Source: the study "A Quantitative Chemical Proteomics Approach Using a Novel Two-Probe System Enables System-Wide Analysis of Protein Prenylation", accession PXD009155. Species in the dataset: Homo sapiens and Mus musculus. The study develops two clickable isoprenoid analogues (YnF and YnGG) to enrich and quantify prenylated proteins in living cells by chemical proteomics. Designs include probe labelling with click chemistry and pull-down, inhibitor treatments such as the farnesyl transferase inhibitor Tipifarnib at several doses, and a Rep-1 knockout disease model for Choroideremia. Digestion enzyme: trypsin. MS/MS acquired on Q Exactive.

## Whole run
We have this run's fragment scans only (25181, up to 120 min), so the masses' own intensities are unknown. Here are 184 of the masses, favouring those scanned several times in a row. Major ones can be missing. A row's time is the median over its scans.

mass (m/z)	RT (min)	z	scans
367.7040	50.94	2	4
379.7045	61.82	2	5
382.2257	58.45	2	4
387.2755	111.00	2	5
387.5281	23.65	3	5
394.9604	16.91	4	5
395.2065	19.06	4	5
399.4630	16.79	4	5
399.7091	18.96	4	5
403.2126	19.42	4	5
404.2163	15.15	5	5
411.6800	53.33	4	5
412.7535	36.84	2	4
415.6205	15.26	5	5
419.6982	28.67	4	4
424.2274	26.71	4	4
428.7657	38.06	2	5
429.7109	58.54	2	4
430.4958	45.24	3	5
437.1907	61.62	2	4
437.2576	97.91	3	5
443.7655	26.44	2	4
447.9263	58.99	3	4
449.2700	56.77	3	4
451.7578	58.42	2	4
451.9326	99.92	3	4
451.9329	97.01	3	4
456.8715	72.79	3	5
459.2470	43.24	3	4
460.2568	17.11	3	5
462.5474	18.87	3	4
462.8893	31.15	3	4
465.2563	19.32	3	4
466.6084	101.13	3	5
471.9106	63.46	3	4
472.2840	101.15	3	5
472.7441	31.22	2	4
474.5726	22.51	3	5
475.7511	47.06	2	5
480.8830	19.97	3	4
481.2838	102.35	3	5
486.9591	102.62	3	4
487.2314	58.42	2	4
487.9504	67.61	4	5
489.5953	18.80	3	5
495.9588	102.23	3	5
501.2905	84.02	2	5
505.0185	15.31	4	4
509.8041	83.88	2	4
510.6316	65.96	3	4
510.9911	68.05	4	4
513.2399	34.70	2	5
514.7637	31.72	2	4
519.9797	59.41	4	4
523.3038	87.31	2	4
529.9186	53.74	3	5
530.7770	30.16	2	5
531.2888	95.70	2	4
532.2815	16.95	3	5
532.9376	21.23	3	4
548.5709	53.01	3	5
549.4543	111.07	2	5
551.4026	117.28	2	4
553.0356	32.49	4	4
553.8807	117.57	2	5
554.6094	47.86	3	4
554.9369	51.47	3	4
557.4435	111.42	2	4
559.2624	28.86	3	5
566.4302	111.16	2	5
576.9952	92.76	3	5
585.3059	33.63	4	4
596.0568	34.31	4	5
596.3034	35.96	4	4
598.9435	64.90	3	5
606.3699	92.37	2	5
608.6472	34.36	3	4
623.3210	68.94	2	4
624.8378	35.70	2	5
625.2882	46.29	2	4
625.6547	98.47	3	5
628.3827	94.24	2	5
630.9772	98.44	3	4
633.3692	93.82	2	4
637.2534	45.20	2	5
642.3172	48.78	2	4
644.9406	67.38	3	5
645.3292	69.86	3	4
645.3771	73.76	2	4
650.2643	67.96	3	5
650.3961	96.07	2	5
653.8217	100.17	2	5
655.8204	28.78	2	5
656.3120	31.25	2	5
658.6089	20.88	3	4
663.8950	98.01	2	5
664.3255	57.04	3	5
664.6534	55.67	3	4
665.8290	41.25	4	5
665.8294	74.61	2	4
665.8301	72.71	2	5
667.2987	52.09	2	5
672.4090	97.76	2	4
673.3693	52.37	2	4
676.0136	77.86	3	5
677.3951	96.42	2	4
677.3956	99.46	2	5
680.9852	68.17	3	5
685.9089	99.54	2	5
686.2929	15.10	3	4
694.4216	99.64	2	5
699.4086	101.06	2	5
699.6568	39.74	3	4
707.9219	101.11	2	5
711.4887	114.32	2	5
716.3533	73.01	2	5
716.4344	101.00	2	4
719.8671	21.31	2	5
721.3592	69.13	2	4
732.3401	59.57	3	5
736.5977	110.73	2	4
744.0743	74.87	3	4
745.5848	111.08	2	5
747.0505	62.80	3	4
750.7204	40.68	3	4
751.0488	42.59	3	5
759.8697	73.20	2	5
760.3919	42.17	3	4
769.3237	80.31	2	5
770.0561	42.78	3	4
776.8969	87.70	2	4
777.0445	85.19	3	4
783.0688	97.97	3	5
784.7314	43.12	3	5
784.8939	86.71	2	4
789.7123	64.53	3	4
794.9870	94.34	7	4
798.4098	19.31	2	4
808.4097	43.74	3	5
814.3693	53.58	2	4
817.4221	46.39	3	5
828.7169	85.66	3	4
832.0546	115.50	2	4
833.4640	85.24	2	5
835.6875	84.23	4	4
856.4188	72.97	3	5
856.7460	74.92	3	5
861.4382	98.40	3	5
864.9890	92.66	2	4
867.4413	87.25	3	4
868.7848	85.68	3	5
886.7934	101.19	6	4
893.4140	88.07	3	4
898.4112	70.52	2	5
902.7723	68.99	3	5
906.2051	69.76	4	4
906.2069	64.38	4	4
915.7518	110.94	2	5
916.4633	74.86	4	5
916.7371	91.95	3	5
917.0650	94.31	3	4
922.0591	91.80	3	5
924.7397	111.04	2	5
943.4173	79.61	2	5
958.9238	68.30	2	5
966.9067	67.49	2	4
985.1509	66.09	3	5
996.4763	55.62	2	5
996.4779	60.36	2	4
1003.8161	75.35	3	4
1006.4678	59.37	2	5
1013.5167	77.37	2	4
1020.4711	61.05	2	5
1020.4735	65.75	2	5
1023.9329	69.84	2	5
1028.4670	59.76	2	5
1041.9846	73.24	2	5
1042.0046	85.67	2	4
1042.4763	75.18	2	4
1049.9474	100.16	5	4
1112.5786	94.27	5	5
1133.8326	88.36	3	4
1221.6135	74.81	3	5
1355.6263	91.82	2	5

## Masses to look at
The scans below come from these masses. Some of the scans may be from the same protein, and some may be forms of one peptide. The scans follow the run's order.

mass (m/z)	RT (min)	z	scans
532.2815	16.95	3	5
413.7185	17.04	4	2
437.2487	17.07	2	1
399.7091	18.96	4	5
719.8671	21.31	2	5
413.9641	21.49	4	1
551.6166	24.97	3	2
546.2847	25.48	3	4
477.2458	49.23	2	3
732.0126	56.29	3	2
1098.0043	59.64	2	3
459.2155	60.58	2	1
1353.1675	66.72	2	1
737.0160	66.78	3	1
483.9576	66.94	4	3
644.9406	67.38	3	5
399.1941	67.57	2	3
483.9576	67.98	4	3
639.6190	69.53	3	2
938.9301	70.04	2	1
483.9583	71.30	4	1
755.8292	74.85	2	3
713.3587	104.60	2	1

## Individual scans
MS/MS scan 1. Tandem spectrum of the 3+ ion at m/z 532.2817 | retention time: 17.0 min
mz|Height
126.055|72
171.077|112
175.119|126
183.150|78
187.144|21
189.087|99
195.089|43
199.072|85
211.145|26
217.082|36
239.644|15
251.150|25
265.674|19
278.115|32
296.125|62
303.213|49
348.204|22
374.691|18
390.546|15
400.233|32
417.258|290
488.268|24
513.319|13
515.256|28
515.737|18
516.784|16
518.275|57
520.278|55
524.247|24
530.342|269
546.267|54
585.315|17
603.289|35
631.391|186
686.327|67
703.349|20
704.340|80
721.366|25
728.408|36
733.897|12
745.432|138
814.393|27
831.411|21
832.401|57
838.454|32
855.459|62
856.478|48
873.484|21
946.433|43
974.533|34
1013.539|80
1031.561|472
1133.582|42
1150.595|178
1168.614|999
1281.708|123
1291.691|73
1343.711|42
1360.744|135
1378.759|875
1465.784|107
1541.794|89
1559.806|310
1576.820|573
Assigned peaks: 175.12 = y1 | 183.15 = internal PL-CO | 189.09 = a2 | 195.09 = internal HG | 199.07 = b2-H2O | 211.15 = internal PL | 217.08 = b2 | 251.15 = internal LH | 265.67 = y4++ | 296.13 = b3-H2O | 303.21 = y2 | 348.20 = internal PLH | 400.23 = y3-NH3 | 417.26 = y3 | 513.32 = y4-NH3 | 524.25 = b10-H2O++ | 530.34 = y4 | 546.27 = b5-H2O | 603.29 = b6-H2O | 631.39 = y5 | 704.34 = b7-H2O | 728.41 = y6-NH3 | 745.43 = y6 | 832.40 = b8-H2O | 856.48 = y7-NH3 | 873.48 = y7 | 946.43 = b9-H2O | 974.53 = y8 | 1013.54 = y9-H2O | 1031.56 = y9 | 1150.60 = y10-H2O | 1168.61 = y10 | 1281.71 = y11 | 1360.74 = y12-H2O | 1378.76 = y12 | 1465.78 = y13
Sequence: ESPLHGTQNTINKR [0.99]
Source protein: Avidin (AVD, P02701, Gallus gallus), a common contaminant

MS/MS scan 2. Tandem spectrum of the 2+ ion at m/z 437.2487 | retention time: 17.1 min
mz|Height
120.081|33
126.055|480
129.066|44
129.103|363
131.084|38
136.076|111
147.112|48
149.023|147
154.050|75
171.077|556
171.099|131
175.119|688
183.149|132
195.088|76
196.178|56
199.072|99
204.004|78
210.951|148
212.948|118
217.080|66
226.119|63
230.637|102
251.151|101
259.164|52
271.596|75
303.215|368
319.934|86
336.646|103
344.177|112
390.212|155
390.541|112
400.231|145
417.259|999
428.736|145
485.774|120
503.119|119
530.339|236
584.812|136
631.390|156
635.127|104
Compared with scan 1, the neutral mass is about 721.34 Da lighter. The peaks in common include scan 1's y1, y2, y3, y4 and y5.
Assigned peaks: 175.12 = y1 | 303.22 = y2 | 400.23 = y3-NH3 | 417.26 = y3 | 428.74 = prec-NH3++ | 530.34 = y4 | 631.39 = y5
Sequence: QNTINKR [0.99]
Source protein: Avidin (AVD, P02701, Gallus gallus), a common contaminant

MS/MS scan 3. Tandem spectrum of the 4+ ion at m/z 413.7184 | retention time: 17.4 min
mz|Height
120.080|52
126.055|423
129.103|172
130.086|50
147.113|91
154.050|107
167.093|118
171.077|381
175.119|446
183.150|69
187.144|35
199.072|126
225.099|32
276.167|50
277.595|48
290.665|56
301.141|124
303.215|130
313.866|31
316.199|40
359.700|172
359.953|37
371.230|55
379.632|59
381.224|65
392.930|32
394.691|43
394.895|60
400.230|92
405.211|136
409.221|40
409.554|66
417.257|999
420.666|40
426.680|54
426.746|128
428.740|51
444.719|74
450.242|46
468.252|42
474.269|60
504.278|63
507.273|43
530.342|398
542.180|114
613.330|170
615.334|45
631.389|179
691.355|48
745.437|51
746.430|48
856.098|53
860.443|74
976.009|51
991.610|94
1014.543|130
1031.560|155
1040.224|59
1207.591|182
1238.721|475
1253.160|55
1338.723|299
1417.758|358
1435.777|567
Relative to scan 1, this peptide measures about 57.02 Da heavier. Shared peaks include scan 1's y1, y2, y3, y4, y5, y6 and y9. Shifted by that mass: scan 1's y11 to 1338.72, y12 to 1435.78.
Assigned peaks: 175.12 = y1 | 199.07 = b2-H2O | 303.22 = y2 | 316.20 = y5++ | 359.70 = y12++++ | 359.95 = y12++++ isotope | 400.23 = y3-NH3 | 409.22 = y10+++ | 417.26 = y3 | 428.74 = y7-NH3++ | 507.27 = y9-H2O++ | 530.34 = y4 | 613.33 = y10++ | 631.39 = y5 | 691.36 = internal PLH(+57.02)GTQ | 745.44 = y6 | 1014.54 = y9-NH3 | 1031.56 = y9 | 1338.72 = y11 | 1417.76 = y12-H2O | 1435.78 = y12
Sequence: ESPLH(+57.02)GTQNTINKR [0.75]; or something unlisted [0.25]
Source protein: Avidin (AVD, P02701, Gallus gallus), a common contaminant, if the peptide is right

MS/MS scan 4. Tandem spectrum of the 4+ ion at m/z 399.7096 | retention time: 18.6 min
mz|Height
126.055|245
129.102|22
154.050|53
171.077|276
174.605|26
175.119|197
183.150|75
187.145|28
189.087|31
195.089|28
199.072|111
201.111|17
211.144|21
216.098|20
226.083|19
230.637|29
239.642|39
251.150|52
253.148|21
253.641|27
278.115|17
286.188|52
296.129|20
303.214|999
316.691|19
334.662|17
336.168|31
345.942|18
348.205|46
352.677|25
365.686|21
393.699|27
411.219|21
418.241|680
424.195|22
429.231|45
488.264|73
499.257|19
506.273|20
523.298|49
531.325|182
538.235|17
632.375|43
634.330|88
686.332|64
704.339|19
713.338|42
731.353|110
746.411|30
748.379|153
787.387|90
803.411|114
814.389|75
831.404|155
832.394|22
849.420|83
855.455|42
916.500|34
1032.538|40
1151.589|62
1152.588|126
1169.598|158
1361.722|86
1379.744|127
Relative to scan 1, the neutral mass is about 0.99 Da heavier. The peaks in common include scan 1's y1 and y2. Shifted by that mass: that scan's y3 to 418.24, y4 to 531.33, y5 to 632.38, y6 to 746.41, y9 to 1032.54.
Assigned peaks: 175.12 = y1 | 183.15 = internal PL-CO | 189.09 = a2 | 195.09 = internal HG | 199.07 = b2-H2O | 201.11 = y3-NH3++ | 211.14 = internal PL | 216.10 = internal NT | 251.15 = internal LH | 286.19 = y2-NH3 | 296.13 = b3-H2O | 303.21 = y2 | 316.69 = y5++ | 348.21 = internal PLH | 352.68 = b7-H2O++ | 418.24 = y3 | 424.20 = internal HGTQ | 429.23 = y7-NH3++ | 488.26 = y8++ | 506.27 = internal PLHGT | 531.33 = y4 | 632.38 = y5 | 634.33 = internal PLHGTQ | 704.34 = b7-H2O | 746.41 = y6 | 832.39 = b8-H2O | 1032.54 = y9 | 1151.59 = y10-H2O | 1152.59 = y10-NH3 | 1169.60 = y10 | 1361.72 = y12-H2O | 1379.74 = y12
Sequence: ESPLHGTQNTIN(+0.98)KR [0.99]
Source protein: Avidin (AVD, P02701, Gallus gallus), a common contaminant

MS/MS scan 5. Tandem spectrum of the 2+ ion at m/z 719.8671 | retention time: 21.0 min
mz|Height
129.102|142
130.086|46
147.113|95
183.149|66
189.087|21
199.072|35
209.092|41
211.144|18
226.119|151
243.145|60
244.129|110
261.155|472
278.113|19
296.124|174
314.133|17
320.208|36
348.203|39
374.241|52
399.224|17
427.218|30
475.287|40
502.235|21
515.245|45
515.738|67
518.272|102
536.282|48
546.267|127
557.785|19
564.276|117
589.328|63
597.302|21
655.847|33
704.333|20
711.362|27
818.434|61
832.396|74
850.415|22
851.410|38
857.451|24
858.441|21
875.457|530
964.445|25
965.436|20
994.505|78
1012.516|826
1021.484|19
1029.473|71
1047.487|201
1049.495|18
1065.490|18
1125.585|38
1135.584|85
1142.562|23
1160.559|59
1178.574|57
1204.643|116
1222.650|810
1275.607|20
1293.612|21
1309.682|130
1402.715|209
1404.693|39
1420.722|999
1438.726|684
Relative to scan 1, this peptide measures about 156.10 Da lighter. Moved by the same mass: that scan's y2 to 147.11 (y1 here), y3 to 261.16 (y2 here), y4 to 374.24 (y3 here), y5 to 475.29 (y4 here), y6 to 589.33 (y5 here).
Assigned peaks: 129.10 = y1-H2O | 130.09 = y1-NH3 | 147.11 = y1 | 183.15 = internal PL-CO | 189.09 = a2 | 199.07 = b2-H2O | 211.14 = internal PL | 243.15 = y2-H2O | 244.13 = y2-NH3 | 261.16 = y2 | 296.12 = b3-H2O | 314.13 = b3 | 348.20 = internal PLH | 374.24 = y3 | 399.22 = a4 | 427.22 = b4 | 475.29 = y4 | 536.28 = a5 | 546.27 = b5-H2O | 564.28 = b5 | 589.33 = y5 | 704.33 = b7-H2O | 818.43 = y7 | 832.40 = b8-H2O | 857.45 = y8-H2O | 875.46 = y8 | 964.45 = b9 | 994.51 = y9-H2O | 1012.52 = y9 | 1047.49 = b10-H2O | 1065.49 = b10 | 1160.56 = b11-H2O | 1178.57 = b11 | 1204.64 = y11-H2O | 1222.65 = y11 | 1309.68 = y12 | 1438.73 = prec
Sequence: ESPLHGTQNTINK [0.99]
Source protein: Avidin (AVD, P02701, Gallus gallus), a common contaminant

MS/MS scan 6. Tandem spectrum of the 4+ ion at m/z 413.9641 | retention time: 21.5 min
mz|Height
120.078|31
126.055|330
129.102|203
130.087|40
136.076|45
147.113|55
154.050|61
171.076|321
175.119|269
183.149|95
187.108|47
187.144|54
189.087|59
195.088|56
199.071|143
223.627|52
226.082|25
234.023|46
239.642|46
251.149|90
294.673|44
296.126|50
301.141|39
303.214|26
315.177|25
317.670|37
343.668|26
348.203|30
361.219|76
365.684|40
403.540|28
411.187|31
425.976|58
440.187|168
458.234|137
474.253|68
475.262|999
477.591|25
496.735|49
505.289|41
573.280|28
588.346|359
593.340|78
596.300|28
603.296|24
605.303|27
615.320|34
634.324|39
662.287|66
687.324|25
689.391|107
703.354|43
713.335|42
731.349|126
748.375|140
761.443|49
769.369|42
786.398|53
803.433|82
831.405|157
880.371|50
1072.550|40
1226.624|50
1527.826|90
Against scan 1, this peptide measures about 58.00 Da heavier. Shared peaks include scan 1's y1. Shifted by that mass, divided by the ion's charge: scan 1's y2 to 361.22, y3 to 475.26, y4 to 588.35, y4++ to 294.67, y5 to 689.39.
Assigned peaks: 175.12 = y1 | 189.09 = a2 | 195.09 = internal HG | 199.07 = b2-H2O | 251.15 = internal LH | 294.67 = y4++ | 296.13 = b3-H2O | 348.20 = internal PLH | 361.22 = y2 | 458.23 = y3-NH3 | 475.26 = y3 | 588.35 = y4 | 605.30 = y10-NH3++ | 689.39 = y5 | 731.35 = b13-NH3++ | 803.43 = y6 | 1226.62 = y10
Sequence: ESPLHGTQNTINK(+58.01)R [0.75]; or something unlisted [0.25]
Source protein: Avidin (AVD, P02701, Gallus gallus), a common contaminant, if the peptide is right

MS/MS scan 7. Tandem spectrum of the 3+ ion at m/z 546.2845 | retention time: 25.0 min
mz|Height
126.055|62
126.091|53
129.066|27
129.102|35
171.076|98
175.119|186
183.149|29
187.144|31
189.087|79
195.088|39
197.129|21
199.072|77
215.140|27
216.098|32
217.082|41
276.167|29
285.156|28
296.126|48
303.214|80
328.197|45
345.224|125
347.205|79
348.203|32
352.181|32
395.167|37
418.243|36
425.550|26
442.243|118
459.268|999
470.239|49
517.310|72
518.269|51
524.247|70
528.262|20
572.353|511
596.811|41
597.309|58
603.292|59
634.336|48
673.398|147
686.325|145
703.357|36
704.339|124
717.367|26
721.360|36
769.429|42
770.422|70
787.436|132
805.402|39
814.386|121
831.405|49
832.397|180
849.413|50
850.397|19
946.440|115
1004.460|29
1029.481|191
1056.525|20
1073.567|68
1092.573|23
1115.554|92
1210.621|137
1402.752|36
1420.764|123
Compared with scan 1, this peptide measures about 42.01 Da heavier. The peaks in common include scan 1's b2 and y1. Shifted by that mass: that scan's y2 to 345.22, y3 to 459.27, y4 to 572.35, y5 to 673.40, y6 to 787.44.
Assigned peaks: 126.09 = Imm-K(ac)-NH3 | 175.12 = y1 | 187.14 = internal TI-CO | 189.09 = a2 | 195.09 = internal HG | 197.13 = internal TI-H2O | 199.07 = b2-H2O | 215.14 = internal TI | 216.10 = internal NT | 217.08 = b2 | 285.16 = internal NK(+42.01) | 296.13 = b3-H2O | 328.20 = y2-NH3 | 345.22 = y2 | 348.20 = internal PLH | 442.24 = y3-NH3 | 459.27 = y3 | 524.25 = b10-H2O++ | 572.35 = y4 | 596.81 = y10-H2O++ | 597.31 = y10-NH3++ | 603.29 = b6-H2O | 673.40 = y5 | 704.34 = b7-H2O | 769.43 = y6-H2O | 770.42 = y6-NH3 | 787.44 = y6 | 832.40 = b8-H2O | 850.40 = b8 | 946.44 = b9-H2O | 1073.57 = y9 | 1210.62 = y10 | 1402.75 = y12-H2O | 1420.76 = y12
Sequence: ESPLHGTQNTINK(+42.01)R [0.90]
Source protein: Avidin (AVD, P02701, Gallus gallus), a common contaminant

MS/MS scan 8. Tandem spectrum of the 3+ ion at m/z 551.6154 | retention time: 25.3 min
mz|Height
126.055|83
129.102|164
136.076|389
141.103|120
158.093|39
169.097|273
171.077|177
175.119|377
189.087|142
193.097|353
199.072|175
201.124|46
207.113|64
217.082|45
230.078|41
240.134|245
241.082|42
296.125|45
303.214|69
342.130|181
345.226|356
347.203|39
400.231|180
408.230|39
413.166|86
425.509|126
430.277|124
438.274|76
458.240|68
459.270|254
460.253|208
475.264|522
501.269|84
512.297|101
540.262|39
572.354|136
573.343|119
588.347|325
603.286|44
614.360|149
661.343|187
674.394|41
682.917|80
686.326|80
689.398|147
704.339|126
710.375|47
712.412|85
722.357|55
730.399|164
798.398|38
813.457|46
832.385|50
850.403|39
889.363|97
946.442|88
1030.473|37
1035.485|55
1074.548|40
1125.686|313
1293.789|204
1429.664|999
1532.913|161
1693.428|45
Compared with scan 1, the neutral mass is about 58.00 Da heavier. Shared peaks include scan 1's b2 and y1. Shifted by that mass: scan 1's y3 to 475.26, y4 to 588.35, y5 to 689.40.
Assigned peaks: 158.09 = y1-NH3 | 175.12 = y1 | 189.09 = a2 | 199.07 = b2-H2O | 217.08 = b2 | 296.13 = b3-H2O | 458.24 = y3-NH3 | 475.26 = y3 | 588.35 = y4 | 603.29 = b6-H2O | 689.40 = y5 | 704.34 = b7-H2O | 710.38 = y12-NH3++ | 722.36 = b7 | 832.39 = b8-H2O | 850.40 = b8 | 946.44 = b9-H2O
Sequence: ESPLHGTQNTINK(+58.01)R [0.55]; or something unlisted [0.45]
Source protein: Avidin (AVD, P02701, Gallus gallus), a common contaminant, if the peptide is right

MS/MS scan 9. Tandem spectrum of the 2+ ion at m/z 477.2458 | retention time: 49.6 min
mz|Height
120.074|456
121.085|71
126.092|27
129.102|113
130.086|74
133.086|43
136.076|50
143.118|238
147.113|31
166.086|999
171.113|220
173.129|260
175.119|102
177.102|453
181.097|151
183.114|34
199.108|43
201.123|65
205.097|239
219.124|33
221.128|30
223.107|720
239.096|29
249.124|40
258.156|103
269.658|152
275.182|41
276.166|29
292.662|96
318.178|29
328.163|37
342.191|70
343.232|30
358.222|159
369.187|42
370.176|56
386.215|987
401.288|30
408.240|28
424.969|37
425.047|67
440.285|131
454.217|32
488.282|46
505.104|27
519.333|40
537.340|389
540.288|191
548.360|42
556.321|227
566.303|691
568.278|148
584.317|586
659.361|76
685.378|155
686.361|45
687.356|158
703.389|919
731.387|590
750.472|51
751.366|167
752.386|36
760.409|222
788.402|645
Assigned peaks: 166.09 = y1 | 171.11 = internal PT-CO | 181.10 = internal PT-H2O | 199.11 = internal PT | 205.10 = y2-H2O | 221.13 = internal TF-CO | 223.11 = y2 | 249.12 = internal TF | 258.16 = b2 | 292.66 = b5++ | 358.22 = a3 | 369.19 = b3-NH3 | 370.18 = y3 | 386.22 = b3 | 556.32 = a5 | 566.30 = b5-H2O | 568.28 = y5 | 584.32 = b5 | 703.39 = a6 | 731.39 = b6 | 760.41 = a7 | 788.40 = b7
Sequence: RTQPTFGF [0.95]
Source protein: Avidin (AVD, P02701, Gallus gallus), a common contaminant

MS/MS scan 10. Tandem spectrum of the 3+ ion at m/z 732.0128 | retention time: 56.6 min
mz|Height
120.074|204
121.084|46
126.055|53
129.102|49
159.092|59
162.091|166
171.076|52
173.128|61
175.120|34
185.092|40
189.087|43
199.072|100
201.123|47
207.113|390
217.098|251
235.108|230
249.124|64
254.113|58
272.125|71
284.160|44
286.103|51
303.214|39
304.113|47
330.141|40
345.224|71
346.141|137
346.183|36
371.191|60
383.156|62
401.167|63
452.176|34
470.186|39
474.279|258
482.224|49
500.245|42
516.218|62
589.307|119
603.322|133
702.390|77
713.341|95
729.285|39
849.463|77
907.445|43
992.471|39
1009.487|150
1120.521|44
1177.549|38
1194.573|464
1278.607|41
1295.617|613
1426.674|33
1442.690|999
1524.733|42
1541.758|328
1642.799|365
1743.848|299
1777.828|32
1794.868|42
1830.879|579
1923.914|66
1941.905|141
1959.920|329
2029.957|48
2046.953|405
Assigned peaks: 129.10 = y1-H2O | 171.08 = internal ST-H2O | 173.13 = internal TV-CO | 189.09 = internal ST | 201.12 = internal TV | 207.11 = a2 | 217.10 = b2-H2O | 235.11 = b2 | 249.12 = internal FT | 286.10 = internal SES-H2O | 304.11 = internal SES | 346.14 = b3-H2O | 474.28 = y4 | 589.31 = y5 | 702.39 = y6 | 713.34 = y12-NH3++ | 849.46 = y7 | 992.47 = y8-NH3 | 1009.49 = y8 | 1120.52 = y9-NH3 | 1177.55 = y10-NH3 | 1194.57 = y10 | 1295.62 = y11 | 1442.69 = y12 | 1524.73 = y13-NH3 | 1541.76 = y13 | 1642.80 = y14 | 1743.85 = y15 | 1830.88 = y16 | 1941.91 = y17-H2O | 1959.92 = y17 | 2046.95 = y18
Sequence: FSESTTVFTGQC(+57.02)FIDRNGK [0.99]
Source protein: Avidin (AVD, P02701, Gallus gallus), a common contaminant

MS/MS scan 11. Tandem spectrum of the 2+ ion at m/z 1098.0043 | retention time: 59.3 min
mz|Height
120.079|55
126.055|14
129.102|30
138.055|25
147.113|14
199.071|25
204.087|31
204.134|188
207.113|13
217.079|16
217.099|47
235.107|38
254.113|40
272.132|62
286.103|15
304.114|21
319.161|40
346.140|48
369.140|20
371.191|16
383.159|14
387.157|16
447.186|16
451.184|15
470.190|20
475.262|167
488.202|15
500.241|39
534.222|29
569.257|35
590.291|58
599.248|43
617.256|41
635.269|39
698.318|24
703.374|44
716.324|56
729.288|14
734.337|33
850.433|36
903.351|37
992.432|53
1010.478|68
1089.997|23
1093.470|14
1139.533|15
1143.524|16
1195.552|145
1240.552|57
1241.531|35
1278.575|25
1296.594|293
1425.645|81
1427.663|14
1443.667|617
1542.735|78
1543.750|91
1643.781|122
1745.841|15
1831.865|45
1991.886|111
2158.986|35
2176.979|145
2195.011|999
Against scan 10, this peptide measures about 0.98 Da heavier. The peaks in common include that scan's b2. Moved by the same mass: that scan's y4 to 475.26, y5 to 590.29, y6 to 703.37, y7 to 850.43, y8 to 1010.48.
Assigned peaks: 120.08 = Imm-F | 129.10 = y1-H2O | 147.11 = y1 | 204.13 = y2 | 207.11 = a2 | 217.10 = b2-H2O | 235.11 = b2 | 286.10 = internal SES-H2O | 304.11 = internal SES | 319.16 = y3 | 346.14 = b3-H2O | 451.18 = b4 | 475.26 = y4 | 534.22 = b5-H2O | 590.29 = y5 | 635.27 = b6-H2O | 703.37 = y6 | 734.34 = b7-H2O | 850.43 = y7 | 1010.48 = y8 | 1195.55 = y10 | 1278.58 = y11-H2O | 1296.59 = y11 | 1425.65 = y12-H2O | 1443.67 = y12 | 1542.74 = y13 | 1543.75 = y13 isotope | 1643.78 = y14 | 1831.87 = y16 | 1991.89 = b17 | 2195.01 = prec
Sequence: FSESTTVFTGQC(+57.02)FIDRN(+0.98)GK [0.99]
Source protein: Avidin (AVD, P02701, Gallus gallus), a common contaminant

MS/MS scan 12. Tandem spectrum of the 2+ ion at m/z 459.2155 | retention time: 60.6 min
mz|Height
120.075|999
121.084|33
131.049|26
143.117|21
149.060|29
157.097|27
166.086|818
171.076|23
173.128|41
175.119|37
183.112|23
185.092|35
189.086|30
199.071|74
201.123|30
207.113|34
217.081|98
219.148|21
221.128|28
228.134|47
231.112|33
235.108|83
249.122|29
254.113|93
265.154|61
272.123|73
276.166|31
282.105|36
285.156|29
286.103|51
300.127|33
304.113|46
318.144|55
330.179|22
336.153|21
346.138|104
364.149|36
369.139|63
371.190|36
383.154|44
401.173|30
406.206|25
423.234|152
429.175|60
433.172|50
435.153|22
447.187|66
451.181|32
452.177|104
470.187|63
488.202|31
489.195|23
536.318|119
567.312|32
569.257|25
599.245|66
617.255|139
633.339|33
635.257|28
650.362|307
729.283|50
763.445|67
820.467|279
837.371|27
Relative to scan 10, this peptide measures about 1276.60 Da lighter. Shared peaks include that scan's b2. Shifted by that mass: that scan's y12 to 166.09 (y1 here), y13 to 265.15 (y2 here).
Assigned peaks: 166.09 = y1 | 207.11 = a2 | 235.11 = b2 | 265.15 = y2 | 286.10 = internal SES-H2O | 304.11 = internal SES | 336.15 = a3 | 346.14 = b3-H2O | 364.15 = b3 | 433.17 = b4-H2O | 451.18 = b4
Sequence: FSESTTVF [0.98]
Source protein: Avidin (AVD, P02701, Gallus gallus), a common contaminant

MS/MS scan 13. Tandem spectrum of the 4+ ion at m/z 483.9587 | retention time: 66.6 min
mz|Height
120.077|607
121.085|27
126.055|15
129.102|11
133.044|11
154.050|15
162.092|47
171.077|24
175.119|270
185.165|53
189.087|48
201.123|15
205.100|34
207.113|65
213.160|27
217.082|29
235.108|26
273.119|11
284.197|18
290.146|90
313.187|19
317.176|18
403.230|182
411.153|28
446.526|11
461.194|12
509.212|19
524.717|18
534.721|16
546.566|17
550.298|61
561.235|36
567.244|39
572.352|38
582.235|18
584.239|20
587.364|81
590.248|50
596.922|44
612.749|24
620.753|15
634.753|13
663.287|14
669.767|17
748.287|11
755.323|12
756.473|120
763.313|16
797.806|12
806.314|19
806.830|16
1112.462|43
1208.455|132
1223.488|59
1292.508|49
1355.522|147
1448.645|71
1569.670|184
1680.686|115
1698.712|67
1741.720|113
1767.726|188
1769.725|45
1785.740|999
Assigned peaks: 133.04 = Imm-C(cam) | 171.08 = internal ST-H2O | 175.12 = y1 | 189.09 = internal ST | 201.12 = internal TV | 207.11 = a2 | 235.11 = b2 | 273.12 = y2-NH3 | 290.15 = y2 | 403.23 = y3 | 550.30 = y4 | 1223.49 = b11 | 1680.69 = y14-H2O | 1698.71 = y14 | 1767.73 = y15-H2O | 1785.74 = y15
Sequence: FSESTTVFTGQC(+57.02)FIDR with a calcium ion in place of two protons (+37.947 Da); the site is not settled [0.40]; or something unlisted [0.60]
Source protein: Avidin (AVD, P02701, Gallus gallus), a common contaminant, if the peptide is right

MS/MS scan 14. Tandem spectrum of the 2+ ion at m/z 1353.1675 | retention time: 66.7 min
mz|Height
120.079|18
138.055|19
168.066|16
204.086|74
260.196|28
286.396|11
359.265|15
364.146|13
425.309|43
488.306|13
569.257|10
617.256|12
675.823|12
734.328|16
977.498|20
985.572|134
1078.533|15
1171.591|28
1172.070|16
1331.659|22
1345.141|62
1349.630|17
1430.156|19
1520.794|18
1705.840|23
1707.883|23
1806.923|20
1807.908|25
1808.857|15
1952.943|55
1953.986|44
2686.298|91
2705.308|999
Assigned peaks: 120.08 = Imm-F | 260.20 = y2 | 359.27 = y3 | 364.15 = b3 | 488.31 = y4 | 734.33 = b7-H2O | 977.50 = y16++ | 985.57 = y8 | 1171.59 = y20++ | 1520.79 = y12 | 1705.84 = y14 | 1806.92 = y15 | 1953.99 = y16 | 2705.31 = prec
Sequence: FSESTTVFTGQC(+57.02)FIDRNGK(+42.01)EVLK [0.35]; or something unlisted [0.65]
Source protein: Avidin (AVD, P02701, Gallus gallus), a common contaminant, if the peptide is right

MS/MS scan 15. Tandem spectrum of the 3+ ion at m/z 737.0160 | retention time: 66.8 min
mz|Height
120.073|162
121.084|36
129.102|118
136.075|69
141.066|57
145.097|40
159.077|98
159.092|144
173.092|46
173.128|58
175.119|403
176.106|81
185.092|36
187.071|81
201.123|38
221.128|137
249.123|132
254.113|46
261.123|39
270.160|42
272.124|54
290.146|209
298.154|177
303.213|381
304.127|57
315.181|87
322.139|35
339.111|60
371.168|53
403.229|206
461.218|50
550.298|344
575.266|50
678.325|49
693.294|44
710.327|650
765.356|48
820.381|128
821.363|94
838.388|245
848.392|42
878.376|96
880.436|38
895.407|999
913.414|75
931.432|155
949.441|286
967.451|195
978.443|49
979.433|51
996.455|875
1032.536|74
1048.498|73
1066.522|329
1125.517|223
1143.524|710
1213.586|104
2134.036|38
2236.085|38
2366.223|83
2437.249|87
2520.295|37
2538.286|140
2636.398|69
Assigned peaks: 141.07 = internal TG-H2O | 159.08 = internal TG | 159.09 = Imm-W | 173.13 = internal TV-CO | 175.12 = y1 | 201.12 = internal TV | 221.13 = internal FT-CO | 249.12 = internal FT | 290.15 = y2 | 298.15 = b2-NH3 | 315.18 = b2 | 403.23 = y3 | 550.30 = y4 | 678.33 = b5 | 710.33 = y5 | 765.36 = b6 | 820.38 = y6-H2O | 821.36 = y6-NH3 | 838.39 = y6 | 848.39 = b7-H2O | 878.38 = y7-NH3 | 895.41 = y7 | 949.44 = b8-H2O | 967.45 = b8 | 978.44 = y8-H2O | 979.43 = y8-NH3 | 996.46 = y8 | 1066.52 = b9 | 1125.52 = y9-H2O | 1143.52 = y9 | 1213.59 = b10
Sequence: WKFSESTTVFTGQC(+57.02)FIDR [0.99]
Source protein: Avidin (AVD, P02701, Gallus gallus), a common contaminant

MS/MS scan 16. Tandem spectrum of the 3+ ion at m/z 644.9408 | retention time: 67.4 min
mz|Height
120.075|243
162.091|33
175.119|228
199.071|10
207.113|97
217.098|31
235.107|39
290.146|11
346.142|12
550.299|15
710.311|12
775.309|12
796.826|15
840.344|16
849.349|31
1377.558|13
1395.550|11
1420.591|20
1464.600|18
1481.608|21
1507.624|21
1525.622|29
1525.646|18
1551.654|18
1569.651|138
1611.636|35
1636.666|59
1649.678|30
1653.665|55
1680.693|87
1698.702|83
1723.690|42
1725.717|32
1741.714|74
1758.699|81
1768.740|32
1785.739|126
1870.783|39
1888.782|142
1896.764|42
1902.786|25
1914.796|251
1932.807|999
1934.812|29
Assigned peaks: 175.12 = y1 | 207.11 = a2 | 217.10 = b2-H2O | 235.11 = b2 | 290.15 = y2 | 550.30 = y4 | 1680.69 = y14-H2O | 1698.70 = y14 | 1758.70 = b15 | 1785.74 = y15 | 1932.81 = prec
Sequence: FSESTTVFTGQC(+57.02)FIDR, carrying a calcium ion in place of two protons (+37.947 Da) at an undetermined site [0.40]; or something unlisted [0.60]
Source protein: Avidin (AVD, P02701, Gallus gallus), a common contaminant, if the peptide is right

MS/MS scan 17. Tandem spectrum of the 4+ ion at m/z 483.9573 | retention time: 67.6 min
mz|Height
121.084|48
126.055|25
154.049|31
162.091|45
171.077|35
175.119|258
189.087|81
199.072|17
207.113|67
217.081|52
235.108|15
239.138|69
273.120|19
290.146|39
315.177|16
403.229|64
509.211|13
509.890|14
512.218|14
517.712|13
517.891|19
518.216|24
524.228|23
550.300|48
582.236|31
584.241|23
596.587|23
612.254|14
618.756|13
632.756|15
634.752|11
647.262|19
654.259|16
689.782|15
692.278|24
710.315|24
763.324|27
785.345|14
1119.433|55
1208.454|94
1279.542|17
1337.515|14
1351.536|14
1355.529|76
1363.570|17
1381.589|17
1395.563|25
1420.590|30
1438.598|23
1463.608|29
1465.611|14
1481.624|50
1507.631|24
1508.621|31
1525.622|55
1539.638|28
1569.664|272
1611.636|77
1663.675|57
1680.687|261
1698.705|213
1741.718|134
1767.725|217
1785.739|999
Assigned peaks: no ion series assigned
Sequence: none found

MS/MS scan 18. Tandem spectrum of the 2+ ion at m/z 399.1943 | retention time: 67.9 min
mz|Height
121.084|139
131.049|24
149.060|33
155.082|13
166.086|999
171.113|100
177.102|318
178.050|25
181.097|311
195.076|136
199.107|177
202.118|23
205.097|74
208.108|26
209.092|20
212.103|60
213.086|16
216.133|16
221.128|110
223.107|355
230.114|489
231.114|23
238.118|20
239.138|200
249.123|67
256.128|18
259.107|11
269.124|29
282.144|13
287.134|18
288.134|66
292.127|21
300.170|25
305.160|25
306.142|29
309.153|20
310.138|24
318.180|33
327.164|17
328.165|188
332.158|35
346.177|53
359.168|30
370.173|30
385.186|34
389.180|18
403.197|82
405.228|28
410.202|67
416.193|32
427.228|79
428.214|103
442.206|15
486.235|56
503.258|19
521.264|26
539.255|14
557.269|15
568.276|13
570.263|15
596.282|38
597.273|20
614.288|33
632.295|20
Against scan 9, this peptide measures about 156.10 Da lighter. Recurring here: scan 9's y1, y2, y3 and y5. Shifted by that mass: scan 9's b3 to 230.11 (b2 here), b5 to 428.21 (b4 here), b7 to 632.30 (b6 here).
Assigned peaks: 166.09 = y1 | 171.11 = internal PT-CO | 181.10 = internal PT-H2O | 199.11 = internal PT | 202.12 = a2 | 205.10 = y2-H2O | 212.10 = b2-H2O | 213.09 = b2-NH3 | 221.13 = internal TF-CO | 223.11 = y2 | 230.11 = b2 | 231.11 = internal TF-H2O | 249.12 = internal TF | 288.13 = internal TFG-H2O | 306.14 = internal TFG | 309.15 = b3-H2O | 310.14 = b3-NH3 | 327.16 = b3 | 328.17 = internal PTF-H2O | 346.18 = internal PTF | 370.17 = y3 | 403.20 = internal PTFG | 410.20 = b4-H2O | 428.21 = b4 | 557.27 = b5-H2O | 568.28 = y5 | 614.29 = b6-H2O | 632.30 = b6
Sequence: TQPTFGF [0.95]
Source protein: Avidin (AVD, P02701, Gallus gallus), a common contaminant

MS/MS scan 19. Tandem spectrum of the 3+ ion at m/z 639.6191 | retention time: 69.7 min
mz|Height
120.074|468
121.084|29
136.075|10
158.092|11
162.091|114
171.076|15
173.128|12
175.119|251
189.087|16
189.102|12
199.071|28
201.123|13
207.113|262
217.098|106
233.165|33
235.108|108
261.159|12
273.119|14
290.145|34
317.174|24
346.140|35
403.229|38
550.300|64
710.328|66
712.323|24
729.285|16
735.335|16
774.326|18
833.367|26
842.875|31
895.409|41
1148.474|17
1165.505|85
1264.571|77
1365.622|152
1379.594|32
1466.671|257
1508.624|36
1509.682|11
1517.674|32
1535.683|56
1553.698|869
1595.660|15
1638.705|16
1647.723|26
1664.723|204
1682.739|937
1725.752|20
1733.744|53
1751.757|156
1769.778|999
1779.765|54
Assigned peaks: no ion series assigned
Sequence: unidentified

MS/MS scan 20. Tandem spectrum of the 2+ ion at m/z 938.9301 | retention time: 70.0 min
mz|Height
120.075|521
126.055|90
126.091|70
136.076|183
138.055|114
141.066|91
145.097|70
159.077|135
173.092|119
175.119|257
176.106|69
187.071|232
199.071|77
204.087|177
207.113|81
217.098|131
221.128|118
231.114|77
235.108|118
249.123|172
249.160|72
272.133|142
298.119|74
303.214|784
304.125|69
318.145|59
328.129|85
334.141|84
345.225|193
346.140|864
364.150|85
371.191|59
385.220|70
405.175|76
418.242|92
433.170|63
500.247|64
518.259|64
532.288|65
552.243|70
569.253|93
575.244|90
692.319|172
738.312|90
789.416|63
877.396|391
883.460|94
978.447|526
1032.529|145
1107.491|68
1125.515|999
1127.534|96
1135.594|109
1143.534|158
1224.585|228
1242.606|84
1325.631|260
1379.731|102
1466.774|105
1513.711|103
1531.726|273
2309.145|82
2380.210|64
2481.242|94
Assigned peaks: no ion series assigned
Sequence: no confident match

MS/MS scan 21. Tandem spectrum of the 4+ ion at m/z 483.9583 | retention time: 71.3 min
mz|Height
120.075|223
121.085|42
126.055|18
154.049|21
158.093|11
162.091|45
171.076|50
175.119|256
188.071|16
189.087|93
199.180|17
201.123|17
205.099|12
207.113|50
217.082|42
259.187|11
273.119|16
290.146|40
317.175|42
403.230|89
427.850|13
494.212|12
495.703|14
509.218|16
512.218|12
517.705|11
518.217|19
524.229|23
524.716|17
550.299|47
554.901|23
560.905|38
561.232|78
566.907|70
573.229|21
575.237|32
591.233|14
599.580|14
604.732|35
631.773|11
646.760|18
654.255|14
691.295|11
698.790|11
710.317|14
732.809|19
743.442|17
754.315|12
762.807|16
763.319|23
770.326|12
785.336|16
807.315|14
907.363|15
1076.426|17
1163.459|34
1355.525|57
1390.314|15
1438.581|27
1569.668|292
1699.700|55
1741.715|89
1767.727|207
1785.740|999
Assigned peaks: no ion series assigned
Sequence: unidentified

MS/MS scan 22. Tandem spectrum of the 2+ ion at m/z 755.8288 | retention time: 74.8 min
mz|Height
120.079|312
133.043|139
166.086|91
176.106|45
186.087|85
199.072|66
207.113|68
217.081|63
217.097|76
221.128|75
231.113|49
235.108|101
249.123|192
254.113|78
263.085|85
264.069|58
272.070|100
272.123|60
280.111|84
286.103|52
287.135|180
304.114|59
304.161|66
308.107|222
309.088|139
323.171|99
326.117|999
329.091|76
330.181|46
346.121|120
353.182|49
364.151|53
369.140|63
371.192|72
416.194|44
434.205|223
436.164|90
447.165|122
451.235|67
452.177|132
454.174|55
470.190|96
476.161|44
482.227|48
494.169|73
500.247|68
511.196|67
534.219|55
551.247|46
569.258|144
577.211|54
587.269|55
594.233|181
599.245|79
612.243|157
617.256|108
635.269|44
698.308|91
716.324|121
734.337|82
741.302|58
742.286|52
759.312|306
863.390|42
Relative to scan 12, this peptide measures about 593.23 Da heavier. Recurring here: scan 12's b2, b3 and y1.
Assigned peaks: 120.08 = Imm-F | 133.04 = Imm-C(cam) | 166.09 = y1 | 186.09 = internal GQ | 199.07 = internal SE-H2O | 207.11 = a2 | 217.08 = internal SE | 217.10 = b2-H2O | 221.13 = internal FT-CO | 231.11 = internal FT-H2O | 235.11 = b2 | 249.12 = internal FT | 286.10 = internal SES-H2O | 287.14 = internal TGQ | 304.11 = internal SES | 308.11 = y2-H2O | 326.12 = y2 | 364.15 = b3 | 434.21 = internal FTGQ | 436.16 = y3-H2O | 447.17 = internal TGQC(+57.02) | 454.17 = y3 | 494.17 = y4-NH3 | 511.20 = y4 | 534.22 = b5-H2O | 594.23 = y5-H2O | 612.24 = y5 | 635.27 = b6-H2O | 734.34 = b7-H2O | 741.30 = y6-H2O | 742.29 = y6-NH3 | 759.31 = y6
Sequence: FSESTTVFTGQC(+57.02)F [0.99]
Source protein: Avidin (AVD, P02701, Gallus gallus), a common contaminant

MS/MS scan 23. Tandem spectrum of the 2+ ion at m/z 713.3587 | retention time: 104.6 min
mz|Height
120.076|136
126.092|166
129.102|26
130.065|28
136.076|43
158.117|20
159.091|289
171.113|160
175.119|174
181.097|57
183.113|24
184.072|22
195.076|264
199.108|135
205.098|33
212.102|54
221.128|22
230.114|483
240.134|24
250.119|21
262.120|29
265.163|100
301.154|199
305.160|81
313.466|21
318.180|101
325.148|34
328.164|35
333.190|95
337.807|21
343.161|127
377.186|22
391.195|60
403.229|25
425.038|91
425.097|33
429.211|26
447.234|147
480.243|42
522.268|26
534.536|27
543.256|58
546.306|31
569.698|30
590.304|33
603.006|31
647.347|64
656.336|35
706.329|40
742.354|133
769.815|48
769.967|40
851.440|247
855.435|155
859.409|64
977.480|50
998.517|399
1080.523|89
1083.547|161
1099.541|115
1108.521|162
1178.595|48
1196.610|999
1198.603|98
Relative to scan 18, this peptide measures about 628.33 Da heavier. Recurring here: that scan's b2. Shifted by that mass: that scan's y2 to 851.44 (y7 here), y3 to 998.52 (y8 here), y5 to 1196.61 (y10 here).
Assigned peaks: 129.10 = y1-H2O | 159.09 = Imm-W | 171.11 = internal PT-CO | 181.10 = internal PT-H2O | 199.11 = internal PT | 205.10 = internal FG | 212.10 = b2-H2O | 230.11 = b2 | 333.19 = y2 | 447.23 = y3 | 546.31 = y4 | 590.30 = y10-NH3++ | 647.35 = y5 | 851.44 = y7 | 998.52 = y8 | 1099.54 = y9 | 1178.60 = y10-H2O | 1196.61 = y10
Sequence: TQPTFGFTVNWK [0.99]
Source protein: Avidin (AVD, P02701, Gallus gallus), a common contaminant

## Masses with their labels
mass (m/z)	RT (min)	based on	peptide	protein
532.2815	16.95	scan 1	ESPLHGTQNTINKR	AVD of Gallus gallus, a contaminant
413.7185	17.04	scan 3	ESPLH(+57.02)GTQNTINKR (uncertain)	AVD of Gallus gallus, a contaminant, if the peptide is right
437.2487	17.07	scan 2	QNTINKR	AVD of Gallus gallus, a contaminant
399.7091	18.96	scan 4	ESPLHGTQNTIN(+0.98)KR	AVD of Gallus gallus, a contaminant
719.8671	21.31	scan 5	ESPLHGTQNTINK	AVD of Gallus gallus, a contaminant
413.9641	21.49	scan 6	ESPLHGTQNTINK(+58.01)R (uncertain)	AVD of Gallus gallus, a contaminant, if the peptide is right
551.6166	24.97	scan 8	ESPLHGTQNTINK(+58.01)R (uncertain)	AVD of Gallus gallus, a contaminant, if the peptide is right
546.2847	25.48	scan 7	ESPLHGTQNTINK(+42.01)R	AVD of Gallus gallus, a contaminant
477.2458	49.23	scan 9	RTQPTFGF	AVD of Gallus gallus, a contaminant
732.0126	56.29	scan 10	FSESTTVFTGQC(+57.02)FIDRNGK	AVD of Gallus gallus, a contaminant
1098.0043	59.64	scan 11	FSESTTVFTGQC(+57.02)FIDRN(+0.98)GK	AVD of Gallus gallus, a contaminant
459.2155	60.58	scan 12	FSESTTVF	AVD of Gallus gallus, a contaminant
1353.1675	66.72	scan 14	FSESTTVFTGQC(+57.02)FIDRNGK(+42.01)EVLK (only a guess)	AVD of Gallus gallus, a contaminant, if the peptide is right
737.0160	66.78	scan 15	WKFSESTTVFTGQC(+57.02)FIDR	AVD of Gallus gallus, a contaminant
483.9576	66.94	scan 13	FSESTTVFTGQC(+57.02)FIDR plus a calcium ion in place of two protons (+37.947 Da), site not determined (only a guess)	AVD of Gallus gallus, a contaminant, if the peptide is right
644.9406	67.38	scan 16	FSESTTVFTGQC(+57.02)FIDR plus a calcium ion in place of two protons (+37.947 Da), site not determined (only a guess)	AVD of Gallus gallus, a contaminant, if the peptide is right
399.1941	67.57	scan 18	TQPTFGF	AVD of Gallus gallus, a contaminant
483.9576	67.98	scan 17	not assigned	-
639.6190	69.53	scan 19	not assigned	-
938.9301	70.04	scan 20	not assigned	-
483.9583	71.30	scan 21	not assigned	-
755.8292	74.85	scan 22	FSESTTVFTGQC(+57.02)F	AVD of Gallus gallus, a contaminant
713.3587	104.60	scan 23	TQPTFGFTVNWK	AVD of Gallus gallus, a contaminant

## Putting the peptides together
- Scans 1, 2, 4, 5, 7, 9, 10, 11, 12, 15, 18, 22 and 23: 10 peptides of Avidin (AVD, P02701, Gallus gallus), a common contaminant. These scans cover residues 70-114 of its 152 residues. Scans 3, 6, 8, 13, 14 and 16 may belong here too.